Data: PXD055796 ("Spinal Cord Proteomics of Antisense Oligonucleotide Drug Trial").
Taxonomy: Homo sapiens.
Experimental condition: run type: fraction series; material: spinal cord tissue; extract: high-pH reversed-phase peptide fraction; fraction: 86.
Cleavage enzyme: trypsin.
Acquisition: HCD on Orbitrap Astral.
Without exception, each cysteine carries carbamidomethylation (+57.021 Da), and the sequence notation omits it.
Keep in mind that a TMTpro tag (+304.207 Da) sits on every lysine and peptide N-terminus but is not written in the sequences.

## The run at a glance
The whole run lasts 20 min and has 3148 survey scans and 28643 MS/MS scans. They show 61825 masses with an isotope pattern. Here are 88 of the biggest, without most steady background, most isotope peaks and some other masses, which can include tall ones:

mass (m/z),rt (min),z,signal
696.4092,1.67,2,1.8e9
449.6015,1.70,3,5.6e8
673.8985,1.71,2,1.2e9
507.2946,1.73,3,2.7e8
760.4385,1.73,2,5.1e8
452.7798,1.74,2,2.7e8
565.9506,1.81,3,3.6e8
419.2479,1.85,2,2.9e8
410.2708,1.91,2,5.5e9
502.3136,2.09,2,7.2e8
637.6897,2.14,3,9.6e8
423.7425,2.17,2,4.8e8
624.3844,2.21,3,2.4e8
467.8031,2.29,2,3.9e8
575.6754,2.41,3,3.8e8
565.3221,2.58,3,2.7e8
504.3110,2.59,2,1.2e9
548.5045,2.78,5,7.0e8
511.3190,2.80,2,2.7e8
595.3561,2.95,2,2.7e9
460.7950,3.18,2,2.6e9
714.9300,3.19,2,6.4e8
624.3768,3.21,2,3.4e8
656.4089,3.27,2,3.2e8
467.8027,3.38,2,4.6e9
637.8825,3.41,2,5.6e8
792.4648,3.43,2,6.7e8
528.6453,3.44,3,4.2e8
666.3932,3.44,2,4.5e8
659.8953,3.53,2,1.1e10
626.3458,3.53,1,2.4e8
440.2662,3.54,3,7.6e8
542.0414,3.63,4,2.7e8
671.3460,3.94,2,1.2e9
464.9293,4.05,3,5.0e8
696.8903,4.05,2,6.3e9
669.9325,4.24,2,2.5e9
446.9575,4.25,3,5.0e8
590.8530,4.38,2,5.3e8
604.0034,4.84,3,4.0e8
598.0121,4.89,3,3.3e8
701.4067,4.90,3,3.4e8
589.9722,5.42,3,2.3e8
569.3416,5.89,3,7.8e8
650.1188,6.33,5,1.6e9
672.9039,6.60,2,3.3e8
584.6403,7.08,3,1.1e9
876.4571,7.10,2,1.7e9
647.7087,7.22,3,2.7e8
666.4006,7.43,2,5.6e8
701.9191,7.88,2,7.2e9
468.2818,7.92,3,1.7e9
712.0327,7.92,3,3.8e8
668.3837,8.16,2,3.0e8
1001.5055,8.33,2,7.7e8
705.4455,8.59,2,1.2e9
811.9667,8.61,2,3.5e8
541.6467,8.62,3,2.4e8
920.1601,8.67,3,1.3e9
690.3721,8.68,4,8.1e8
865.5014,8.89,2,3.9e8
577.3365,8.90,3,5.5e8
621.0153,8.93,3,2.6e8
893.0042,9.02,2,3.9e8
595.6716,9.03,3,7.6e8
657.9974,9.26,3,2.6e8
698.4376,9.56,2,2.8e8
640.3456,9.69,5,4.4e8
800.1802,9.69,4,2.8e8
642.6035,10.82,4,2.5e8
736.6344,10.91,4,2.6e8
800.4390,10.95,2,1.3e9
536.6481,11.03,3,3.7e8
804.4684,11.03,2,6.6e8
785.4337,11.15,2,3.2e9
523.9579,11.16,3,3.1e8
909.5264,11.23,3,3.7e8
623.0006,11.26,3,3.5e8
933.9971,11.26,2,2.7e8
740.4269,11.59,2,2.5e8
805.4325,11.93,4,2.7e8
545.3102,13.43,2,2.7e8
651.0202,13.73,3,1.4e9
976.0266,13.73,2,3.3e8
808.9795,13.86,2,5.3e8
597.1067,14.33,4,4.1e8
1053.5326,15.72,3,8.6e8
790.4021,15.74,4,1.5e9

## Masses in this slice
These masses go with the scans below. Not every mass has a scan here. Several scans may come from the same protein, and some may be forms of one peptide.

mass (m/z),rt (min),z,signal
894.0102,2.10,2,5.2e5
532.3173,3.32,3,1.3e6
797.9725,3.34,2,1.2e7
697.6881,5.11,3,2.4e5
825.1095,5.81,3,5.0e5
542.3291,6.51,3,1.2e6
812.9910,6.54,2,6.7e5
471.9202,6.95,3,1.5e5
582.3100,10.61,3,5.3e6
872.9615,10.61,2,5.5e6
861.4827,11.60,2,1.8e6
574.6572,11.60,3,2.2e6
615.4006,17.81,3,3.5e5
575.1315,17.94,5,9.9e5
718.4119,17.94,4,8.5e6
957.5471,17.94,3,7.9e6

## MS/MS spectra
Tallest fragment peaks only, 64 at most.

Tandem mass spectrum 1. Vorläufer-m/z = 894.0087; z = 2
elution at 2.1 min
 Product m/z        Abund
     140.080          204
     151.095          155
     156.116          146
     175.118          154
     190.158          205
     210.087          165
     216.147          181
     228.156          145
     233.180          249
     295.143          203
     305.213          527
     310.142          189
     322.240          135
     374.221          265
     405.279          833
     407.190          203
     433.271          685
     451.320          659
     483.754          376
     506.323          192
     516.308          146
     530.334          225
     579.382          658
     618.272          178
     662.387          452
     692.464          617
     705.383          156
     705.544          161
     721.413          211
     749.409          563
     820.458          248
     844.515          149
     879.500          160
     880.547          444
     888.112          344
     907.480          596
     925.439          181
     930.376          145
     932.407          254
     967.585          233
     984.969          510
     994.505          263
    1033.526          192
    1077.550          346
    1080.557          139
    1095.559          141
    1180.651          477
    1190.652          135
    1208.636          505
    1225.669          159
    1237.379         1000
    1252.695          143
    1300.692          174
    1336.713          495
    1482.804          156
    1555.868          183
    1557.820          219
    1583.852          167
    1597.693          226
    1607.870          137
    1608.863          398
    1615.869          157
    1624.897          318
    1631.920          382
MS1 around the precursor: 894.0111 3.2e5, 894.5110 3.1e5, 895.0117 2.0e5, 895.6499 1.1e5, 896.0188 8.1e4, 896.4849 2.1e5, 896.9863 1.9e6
Possible peptides:
- QTQSASSTLQK [0.99]
Source protein: Mitogen-activated protein kinase kinase kinase kinase 4 (MAP4K4, O95819)
Peak identities: y1 +K at 451.320 | y2 +Q at 579.382 | y3 +L at 692.464 | y5 +ST at 880.547 | y6 +S at 967.585 | b1 +Q at 433.271 | b3 +TQ at 662.387 | b4 +S at 749.409 | b5 +A at 820.458 | b6 +S at 907.480 | b7 +S at 994.505 | b8 +T at 1095.559 | b9 +L at 1208.636 | b10 +Q at 1336.713 | b2-H2O at 516.308 | b8-H2O at 1077.550 | b9-H2O at 1190.652 | a1 at 405.279 | a2 at 506.323 | a4 at 721.413 | a9 at 1180.651 | cleaved tag at 305.213

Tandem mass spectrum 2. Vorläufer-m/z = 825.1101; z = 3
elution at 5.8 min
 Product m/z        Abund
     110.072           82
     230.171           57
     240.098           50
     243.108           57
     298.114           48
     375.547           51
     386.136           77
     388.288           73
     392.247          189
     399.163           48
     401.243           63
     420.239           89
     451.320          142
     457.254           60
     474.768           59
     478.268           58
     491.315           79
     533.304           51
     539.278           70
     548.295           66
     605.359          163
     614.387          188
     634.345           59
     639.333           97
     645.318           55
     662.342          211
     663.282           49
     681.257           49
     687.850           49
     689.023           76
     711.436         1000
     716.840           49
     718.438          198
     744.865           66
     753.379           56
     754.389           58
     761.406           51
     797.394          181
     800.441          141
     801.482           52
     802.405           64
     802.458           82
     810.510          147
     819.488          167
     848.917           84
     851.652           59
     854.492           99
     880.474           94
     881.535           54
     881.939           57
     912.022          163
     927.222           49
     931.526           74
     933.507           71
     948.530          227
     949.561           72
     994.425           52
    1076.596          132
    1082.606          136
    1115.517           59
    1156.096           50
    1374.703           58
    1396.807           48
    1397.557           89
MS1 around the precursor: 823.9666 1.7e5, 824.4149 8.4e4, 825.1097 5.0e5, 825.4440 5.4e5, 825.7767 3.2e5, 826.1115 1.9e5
Possible peptides:
- SVNLTEQNSNNSAVPYK [0.99]
Source protein: Supervillin (SVIL, O95425)
Peak identities: y1 +K at 451.320 | y2 +Y at 614.387 | y3 +P at 711.436 | y4 +V at 810.510 | y5 +A at 881.535 | y7 +NS at 1082.606 | b1 +S at 392.247 | b2 +V at 491.315 | b3 +N at 605.359 | b4 +L at 718.438 | b5 +T at 819.488 | b6 +E at 948.530 | b7 +Q at 1076.596 | y7-NH3++ at 533.304 | y11-H2O++ at 754.389 | b5-H2O at 801.482 | b5-NH3 at 802.458 | b10-NH3 at 1374.703 | internal QN at 243.108

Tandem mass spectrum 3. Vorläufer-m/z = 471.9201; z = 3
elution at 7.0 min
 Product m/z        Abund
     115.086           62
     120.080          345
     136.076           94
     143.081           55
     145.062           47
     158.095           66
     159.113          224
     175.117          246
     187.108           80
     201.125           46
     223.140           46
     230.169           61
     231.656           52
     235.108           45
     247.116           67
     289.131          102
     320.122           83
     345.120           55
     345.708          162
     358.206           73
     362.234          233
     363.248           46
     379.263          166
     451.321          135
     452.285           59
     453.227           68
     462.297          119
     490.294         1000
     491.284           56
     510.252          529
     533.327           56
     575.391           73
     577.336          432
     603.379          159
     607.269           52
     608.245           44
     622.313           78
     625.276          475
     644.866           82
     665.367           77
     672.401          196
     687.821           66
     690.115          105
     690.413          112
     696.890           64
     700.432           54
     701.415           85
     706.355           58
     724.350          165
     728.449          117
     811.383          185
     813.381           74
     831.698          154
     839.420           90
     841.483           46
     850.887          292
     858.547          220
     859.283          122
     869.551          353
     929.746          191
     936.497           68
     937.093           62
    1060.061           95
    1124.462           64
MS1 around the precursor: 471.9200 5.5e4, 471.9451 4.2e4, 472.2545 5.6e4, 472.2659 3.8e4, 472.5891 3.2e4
Possible peptides:
- GQISVDGFMR [0.99]
Source protein: 1-phosphatidylinositol 4,5-bisphosphate phosphodiesterase beta-1 (PLCB1, Q9NQ66)
Peak identities: y1 +R at 175.117 | y3 +FM at 453.227 | y4 +G at 510.252 | y5 +D at 625.276 | y6 +V at 724.350 | y7 +S at 811.383 | b1 +G at 362.234 | b2 +Q at 490.294 | b3 +I at 603.379 | b4 +S at 690.413 | y1-NH3 at 158.095 | y2-NH3 at 289.131 | y4-NH3++ at 247.116 | y5-H2O at 607.269 | y5-NH3 at 608.245 | b4-H2O at 672.401 | a2 at 462.297 | a3 at 575.391 | internal SV-CO at 159.113 | internal SV at 187.108 | internal IS at 201.125 | internal DGF at 320.122 | immonium F at 120.080

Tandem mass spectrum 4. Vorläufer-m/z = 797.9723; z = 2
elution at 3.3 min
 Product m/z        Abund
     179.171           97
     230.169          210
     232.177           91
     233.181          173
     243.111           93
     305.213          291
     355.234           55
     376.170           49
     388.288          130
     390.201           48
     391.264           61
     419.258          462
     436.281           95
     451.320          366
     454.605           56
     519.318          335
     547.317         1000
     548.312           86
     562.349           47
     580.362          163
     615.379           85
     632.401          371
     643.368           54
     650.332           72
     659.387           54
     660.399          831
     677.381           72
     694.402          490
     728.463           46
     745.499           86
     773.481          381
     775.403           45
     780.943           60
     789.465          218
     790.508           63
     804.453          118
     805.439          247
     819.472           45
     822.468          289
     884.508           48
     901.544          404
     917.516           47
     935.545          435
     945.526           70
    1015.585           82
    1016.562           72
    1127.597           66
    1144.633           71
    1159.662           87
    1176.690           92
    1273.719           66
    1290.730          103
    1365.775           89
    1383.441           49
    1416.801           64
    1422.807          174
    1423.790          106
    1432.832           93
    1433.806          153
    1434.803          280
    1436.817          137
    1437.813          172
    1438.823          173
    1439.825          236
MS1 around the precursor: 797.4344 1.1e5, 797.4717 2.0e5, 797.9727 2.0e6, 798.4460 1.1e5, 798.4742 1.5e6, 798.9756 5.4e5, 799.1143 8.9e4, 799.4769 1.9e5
Possible peptides:
- NQILQNEK [0.99]
Source protein: Myosin-10 (MYH10, P35580)
Peak identities: y1 +K at 451.320 | y2 +E at 580.362 | y3 +N at 694.402 | y4 +Q at 822.468 | y5 +L at 935.545 | y7 +QI at 1176.690 | b1 +N at 419.258 | b2 +Q at 547.317 | b3 +I at 660.399 | b4 +L at 773.481 | b5 +Q at 901.544 | b6 +N at 1015.585 | b7 +E at 1144.633 | y2-H2O at 562.349 | y3-NH3 at 677.381 | y4-H2O at 804.453 | y4-NH3 at 805.439 | y7-NH3 at 1159.662 | b3-NH3 at 643.368 | b5-NH3 at 884.508 | b7-NH3 at 1127.597 | a1 at 391.264 | a2 at 519.318 | a3 at 632.401 | prec-NH3++ at 789.465 | internal QN at 243.111 | internal QIL at 355.234 | cleaved tag at 305.213

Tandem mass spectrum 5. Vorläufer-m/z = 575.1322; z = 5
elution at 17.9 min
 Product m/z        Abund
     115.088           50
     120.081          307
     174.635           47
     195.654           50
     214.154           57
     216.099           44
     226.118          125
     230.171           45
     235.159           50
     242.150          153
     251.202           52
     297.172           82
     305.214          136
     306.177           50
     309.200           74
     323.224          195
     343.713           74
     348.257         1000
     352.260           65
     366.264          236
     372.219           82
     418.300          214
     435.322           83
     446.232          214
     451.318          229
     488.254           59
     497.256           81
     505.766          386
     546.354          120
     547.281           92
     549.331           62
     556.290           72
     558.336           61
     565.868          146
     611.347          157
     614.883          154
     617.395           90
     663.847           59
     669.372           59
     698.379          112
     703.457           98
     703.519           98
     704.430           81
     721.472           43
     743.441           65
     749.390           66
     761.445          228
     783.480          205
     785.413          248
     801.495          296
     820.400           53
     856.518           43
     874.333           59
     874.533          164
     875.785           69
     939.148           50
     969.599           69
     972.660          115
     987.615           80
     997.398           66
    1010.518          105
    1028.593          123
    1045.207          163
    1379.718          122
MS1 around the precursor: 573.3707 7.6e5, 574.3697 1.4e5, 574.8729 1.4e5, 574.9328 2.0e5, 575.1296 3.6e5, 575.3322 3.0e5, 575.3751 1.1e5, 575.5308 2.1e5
Possible peptides:
- IQASGILQLFASLLTPQSSCK selected as M+1 [0.99]
Source protein: Rap1 GTPase-GDP dissociation stimulator 1 (RAP1GDS1, P52306)
Peak identities: y1 +K at 451.318 | y2 +C at 611.347 | y2++ at 306.177 | y3 +S at 698.379 | y4 +S at 785.413 | y6 +PQ at 1010.518 | y6++ at 505.766 | y7++ +T at 556.290 | y9++ +LL at 669.372 | b1 +I at 418.300 | b2 +Q at 546.354 | b3 +A at 617.395 | b4 +S at 704.430 | b5 +G at 761.445 | b6 +I at 874.533 | b7 +L at 987.615 | y6-NH3++ at 497.256 | y7-H2O++ at 547.281 | b5-H2O at 743.441 | b6-H2O at 856.518 | b7-H2O at 969.599 | internal ASG at 216.099 | immonium F at 120.081 | cleaved tag at 305.214

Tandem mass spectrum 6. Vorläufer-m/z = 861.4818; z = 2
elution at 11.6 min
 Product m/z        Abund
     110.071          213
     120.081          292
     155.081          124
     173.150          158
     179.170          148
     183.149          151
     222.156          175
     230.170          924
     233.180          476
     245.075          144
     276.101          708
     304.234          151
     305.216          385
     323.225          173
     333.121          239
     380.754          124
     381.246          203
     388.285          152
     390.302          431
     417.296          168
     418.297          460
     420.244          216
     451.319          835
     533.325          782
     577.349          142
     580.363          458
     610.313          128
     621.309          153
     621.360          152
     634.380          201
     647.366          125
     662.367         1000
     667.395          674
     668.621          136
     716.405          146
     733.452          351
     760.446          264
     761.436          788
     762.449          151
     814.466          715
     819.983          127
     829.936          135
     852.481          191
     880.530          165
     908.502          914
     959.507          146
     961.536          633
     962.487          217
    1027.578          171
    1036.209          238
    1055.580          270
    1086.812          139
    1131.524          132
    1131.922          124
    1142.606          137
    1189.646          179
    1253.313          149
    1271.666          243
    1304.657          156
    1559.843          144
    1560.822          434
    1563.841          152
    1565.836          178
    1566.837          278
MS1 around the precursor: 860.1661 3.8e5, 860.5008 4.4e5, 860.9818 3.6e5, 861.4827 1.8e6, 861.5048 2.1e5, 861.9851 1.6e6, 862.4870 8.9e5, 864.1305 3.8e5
Possible peptides:
- LDEVFFSEK [0.99]
Source protein: Proteasome subunit alpha type-4 (PSMA4, P25789)
Peak identities: y1 +K at 451.319 | y2 +E at 580.363 | y3 +S at 667.395 | y4 +F at 814.466 | y5 +F at 961.536 | y7 +EV at 1189.646 | y8 +D at 1304.657 | b1 +L at 418.297 | b2 +D at 533.325 | b3 +E at 662.367 | b4 +V at 761.436 | b5 +F at 908.502 | b6 +F at 1055.580 | b7 +S at 1142.606 | b8 +E at 1271.666 | a1 at 390.302 | a3 at 634.380 | a6 at 1027.578 | prec-H2O++ at 852.481 | internal DE at 245.075 | immonium F at 120.081 | cleaved tag at 305.216

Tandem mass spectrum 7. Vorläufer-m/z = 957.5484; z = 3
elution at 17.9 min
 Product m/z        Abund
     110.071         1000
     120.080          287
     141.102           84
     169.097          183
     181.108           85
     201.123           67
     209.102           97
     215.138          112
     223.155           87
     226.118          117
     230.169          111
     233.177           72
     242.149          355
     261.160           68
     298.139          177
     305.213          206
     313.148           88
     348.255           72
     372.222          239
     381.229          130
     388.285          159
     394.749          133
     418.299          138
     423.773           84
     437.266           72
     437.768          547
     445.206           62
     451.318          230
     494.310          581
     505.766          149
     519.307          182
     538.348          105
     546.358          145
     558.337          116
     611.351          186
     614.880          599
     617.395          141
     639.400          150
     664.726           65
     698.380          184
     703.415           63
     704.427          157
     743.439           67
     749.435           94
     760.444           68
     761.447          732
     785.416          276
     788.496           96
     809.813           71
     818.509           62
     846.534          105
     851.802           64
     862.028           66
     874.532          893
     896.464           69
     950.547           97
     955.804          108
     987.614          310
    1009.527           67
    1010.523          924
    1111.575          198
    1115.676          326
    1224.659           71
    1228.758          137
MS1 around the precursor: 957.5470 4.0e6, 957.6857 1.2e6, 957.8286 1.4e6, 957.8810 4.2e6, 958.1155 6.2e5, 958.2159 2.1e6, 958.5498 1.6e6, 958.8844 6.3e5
Possible peptides:
- IQASGILQLFASLLTPQSSCK [0.99]
Source protein: Rap1 GTPase-GDP dissociation stimulator 1 (RAP1GDS1, P52306)
Peak identities: y1 +K at 451.318 | y2 +C at 611.351 | y3 +S at 698.380 | y4 +S at 785.416 | y6 +PQ at 1010.523 | y6++ at 505.766 | y7 +T at 1111.575 | y8 +L at 1224.659 | b1 +I at 418.299 | b2 +Q at 546.358 | b3 +A at 617.395 | b4 +S at 704.427 | b5 +G at 761.447 | b6 +I at 874.532 | b7 +L at 987.614 | b8 +Q at 1115.676 | b9 +L at 1228.758 | b5-H2O at 743.439 | a6 at 846.534 | internal SL at 201.123 | internal LT at 215.138 | internal PQ at 226.118 | internal LQ at 242.149 | internal LF at 261.160 | internal PQS at 313.148 | immonium F at 120.080 | cleaved tag at 305.213

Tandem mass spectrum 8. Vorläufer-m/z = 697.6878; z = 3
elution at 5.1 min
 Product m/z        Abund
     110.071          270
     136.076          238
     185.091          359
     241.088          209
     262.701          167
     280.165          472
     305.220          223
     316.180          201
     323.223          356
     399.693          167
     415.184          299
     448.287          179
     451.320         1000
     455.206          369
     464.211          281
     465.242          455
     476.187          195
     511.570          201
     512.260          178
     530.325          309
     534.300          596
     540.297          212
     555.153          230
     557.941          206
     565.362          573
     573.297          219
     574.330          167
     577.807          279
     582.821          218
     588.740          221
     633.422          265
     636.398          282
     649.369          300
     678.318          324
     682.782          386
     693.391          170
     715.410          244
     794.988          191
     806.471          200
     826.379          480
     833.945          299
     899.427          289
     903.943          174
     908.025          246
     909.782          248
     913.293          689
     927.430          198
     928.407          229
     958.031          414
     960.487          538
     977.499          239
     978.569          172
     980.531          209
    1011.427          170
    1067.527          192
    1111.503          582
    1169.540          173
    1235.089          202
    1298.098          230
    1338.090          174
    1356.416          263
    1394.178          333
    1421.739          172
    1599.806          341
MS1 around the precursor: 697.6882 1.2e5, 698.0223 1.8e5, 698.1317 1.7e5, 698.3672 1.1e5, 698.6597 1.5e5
Possible peptides:
- CMETTPSLACANK [0.99]
Source protein: S-adenosyl-L-methionine-dependent tRNA 4-demethylwyosine synthase TYW1B (TYW1B, Q6NUM6) (or a close relative)
Peak identities: y1 +K at 451.320 | y2 +N at 565.362 | y3 +A at 636.398 | y7++ at 534.300 | y8++ +P at 582.821 | b1 +C at 465.242 | b4 +MET at 826.379 | b5 +T at 927.430 | b7 +PS at 1111.503 | a5 at 899.427

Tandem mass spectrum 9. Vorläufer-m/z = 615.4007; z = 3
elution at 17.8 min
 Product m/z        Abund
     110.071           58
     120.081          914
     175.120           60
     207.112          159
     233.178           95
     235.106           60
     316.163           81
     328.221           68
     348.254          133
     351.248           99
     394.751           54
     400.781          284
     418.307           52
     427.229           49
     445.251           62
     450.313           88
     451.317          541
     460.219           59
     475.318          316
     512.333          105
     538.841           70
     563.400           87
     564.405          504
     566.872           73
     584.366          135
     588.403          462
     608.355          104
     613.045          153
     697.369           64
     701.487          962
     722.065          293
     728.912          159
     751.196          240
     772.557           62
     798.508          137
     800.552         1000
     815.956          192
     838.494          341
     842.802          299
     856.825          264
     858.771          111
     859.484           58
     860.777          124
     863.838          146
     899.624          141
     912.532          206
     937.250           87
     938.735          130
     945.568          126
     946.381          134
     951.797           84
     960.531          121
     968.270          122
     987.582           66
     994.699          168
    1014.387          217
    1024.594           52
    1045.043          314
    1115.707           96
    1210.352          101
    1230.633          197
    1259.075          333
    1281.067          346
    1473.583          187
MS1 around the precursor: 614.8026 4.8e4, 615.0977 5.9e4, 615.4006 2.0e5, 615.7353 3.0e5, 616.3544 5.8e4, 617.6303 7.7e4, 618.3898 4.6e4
Possible peptides:
- LGILVVFSFIK [0.99]
Source protein: Protein TEX261 (TEX261, Q6UWH6)
Peak identities: y1 +K at 451.317 | y2 +I at 564.405 | y4 +SF at 798.508 | y5 +F at 945.568 | b2 +LG at 475.318 | b3 +I at 588.403 | b4 +L at 701.487 | b5 +V at 800.552 | b6 +V at 899.624 | b8-H2O at 1115.707 | a5 at 772.557 | internal FS-CO at 207.112 | internal FS at 235.106 | immonium F at 120.081

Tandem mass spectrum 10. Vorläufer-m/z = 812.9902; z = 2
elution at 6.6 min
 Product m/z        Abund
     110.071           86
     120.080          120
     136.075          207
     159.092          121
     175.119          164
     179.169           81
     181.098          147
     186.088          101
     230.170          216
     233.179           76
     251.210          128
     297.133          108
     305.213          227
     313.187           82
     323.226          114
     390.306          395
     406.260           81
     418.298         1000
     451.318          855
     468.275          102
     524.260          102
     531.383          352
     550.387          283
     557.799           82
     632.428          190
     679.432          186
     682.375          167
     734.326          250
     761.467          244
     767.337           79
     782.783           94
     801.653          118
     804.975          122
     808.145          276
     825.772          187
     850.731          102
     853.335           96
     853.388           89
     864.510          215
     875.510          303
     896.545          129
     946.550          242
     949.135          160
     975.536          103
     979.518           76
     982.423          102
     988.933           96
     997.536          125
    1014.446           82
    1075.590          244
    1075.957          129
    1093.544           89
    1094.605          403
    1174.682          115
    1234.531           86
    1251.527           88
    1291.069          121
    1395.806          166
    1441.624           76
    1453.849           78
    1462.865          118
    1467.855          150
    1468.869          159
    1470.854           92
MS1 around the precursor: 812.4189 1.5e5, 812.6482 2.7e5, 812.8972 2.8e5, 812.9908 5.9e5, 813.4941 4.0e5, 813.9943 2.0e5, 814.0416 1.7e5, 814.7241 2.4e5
Possible peptides:
- LLTENAEVK [0.99]
Source protein: Mitogen-activated protein kinase kinase kinase kinase 4 (MAP4K4, O95819) (or a close relative)
Peak identities: y1 +K at 451.318 | y2 +V at 550.387 | y3 +E at 679.432 | y5 +NA at 864.510 | y7 +TE at 1094.605 | b1 +L at 418.298 | b2 +L at 531.383 | b3 +T at 632.428 | b4 +E at 761.467 | b5 +N at 875.510 | b6 +A at 946.550 | b7 +E at 1075.590 | y6-H2O at 975.536 | a1 at 390.306 | internal NA at 186.088 | cleaved tag at 305.213

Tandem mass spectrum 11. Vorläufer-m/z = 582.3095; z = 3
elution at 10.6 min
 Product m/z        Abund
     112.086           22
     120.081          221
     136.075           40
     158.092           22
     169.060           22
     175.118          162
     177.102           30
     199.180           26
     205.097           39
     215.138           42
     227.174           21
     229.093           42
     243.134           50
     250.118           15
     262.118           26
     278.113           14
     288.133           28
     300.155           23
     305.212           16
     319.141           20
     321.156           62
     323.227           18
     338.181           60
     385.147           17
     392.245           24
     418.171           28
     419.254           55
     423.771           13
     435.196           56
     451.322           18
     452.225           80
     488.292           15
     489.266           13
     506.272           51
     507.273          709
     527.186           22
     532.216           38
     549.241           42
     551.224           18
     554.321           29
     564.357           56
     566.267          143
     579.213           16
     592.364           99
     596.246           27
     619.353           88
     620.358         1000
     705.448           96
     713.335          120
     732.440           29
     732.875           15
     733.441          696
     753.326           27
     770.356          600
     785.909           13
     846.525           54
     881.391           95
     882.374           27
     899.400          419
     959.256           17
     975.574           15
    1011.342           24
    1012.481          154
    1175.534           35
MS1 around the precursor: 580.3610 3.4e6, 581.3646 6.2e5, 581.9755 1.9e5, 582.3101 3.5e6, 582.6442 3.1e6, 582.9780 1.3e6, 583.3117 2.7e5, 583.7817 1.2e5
Possible peptides:
- SDLLLEGFNNYR [0.99]
Source protein: Myosin-10 (MYH10, P35580)
Peak identities: y1 +R at 175.118 | y2 +Y at 338.181 | y3 +N at 452.225 | y4 +N at 566.267 | y5 +F at 713.335 | y6 +G at 770.356 | y7 +E at 899.400 | y8 +L at 1012.481 | b1 +S at 392.245 | b2 +D at 507.273 | b3 +L at 620.358 | b4 +L at 733.441 | b5 +L at 846.525 | b6 +E at 975.574 | y1-NH3 at 158.092 | y2-NH3 at 321.156 | y3-NH3 at 435.196 | y4-NH3 at 549.241 | y6-NH3 at 753.326 | y7-H2O at 881.391 | y7-NH3 at 882.374 | b2-H2O at 489.266 | a3 at 592.364 | a4 at 705.448 | internal GF-CO at 177.102 | internal LL-CO at 199.180 | internal GF at 205.097 | internal LE-CO at 215.138 | internal LL at 227.174 | internal NN at 229.093 | internal LE at 243.134 | internal NY-CO at 250.118 | internal FN at 262.118 | internal NY at 278.113 | internal LEG at 300.155 | internal GFN at 319.141 | immonium R-NH3 at 112.086 | immonium F at 120.081 | immonium Y at 136.075 | cleaved tag at 305.212

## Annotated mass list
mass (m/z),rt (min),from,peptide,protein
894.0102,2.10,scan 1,QTQSASSTLQK,MAP4K4
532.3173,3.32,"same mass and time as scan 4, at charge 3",NQILQNEK,MYH10
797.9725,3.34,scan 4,NQILQNEK,MYH10
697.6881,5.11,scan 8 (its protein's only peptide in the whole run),CMETTPSLACANK,TYW1B (or a close relative) (rests on one peptide)
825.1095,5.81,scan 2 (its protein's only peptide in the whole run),SVNLTEQNSNNSAVPYK,SVIL (rests on one peptide)
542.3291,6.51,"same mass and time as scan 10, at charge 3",LLTENAEVK,MAP4K4 (or a close relative)
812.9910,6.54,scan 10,LLTENAEVK,MAP4K4 (or a close relative)
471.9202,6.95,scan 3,GQISVDGFMR,PLCB1
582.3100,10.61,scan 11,SDLLLEGFNNYR,MYH10
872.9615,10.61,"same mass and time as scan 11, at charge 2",SDLLLEGFNNYR,MYH10
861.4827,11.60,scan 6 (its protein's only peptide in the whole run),LDEVFFSEK,PSMA4 (rests on one peptide)
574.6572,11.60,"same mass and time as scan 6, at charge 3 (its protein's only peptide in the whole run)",LDEVFFSEK,PSMA4 (rests on one peptide)
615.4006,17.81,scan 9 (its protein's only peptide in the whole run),LGILVVFSFIK,TEX261 (rests on one peptide)
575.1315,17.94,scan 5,IQASGILQLFASLLTPQSSCK selected as M+1,RAP1GDS1
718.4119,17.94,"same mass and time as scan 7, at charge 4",IQASGILQLFASLLTPQSSCK,RAP1GDS1
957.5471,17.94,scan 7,IQASGILQLFASLLTPQSSCK,RAP1GDS1

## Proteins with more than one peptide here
- Scans 1 and 10: 2 peptides of Mitogen-activated protein kinase kinase kinase kinase 4 (MAP4K4, O95819). These scans cover residues 160-168 and 839-849 of its 1239 residues. 1 of the peptides could also come from a close relative.
- Scans 4 and 11: 2 peptides of Myosin-10 (MYH10, P35580). These scans cover residues 297-308 and 938-945 of its 1976 residues.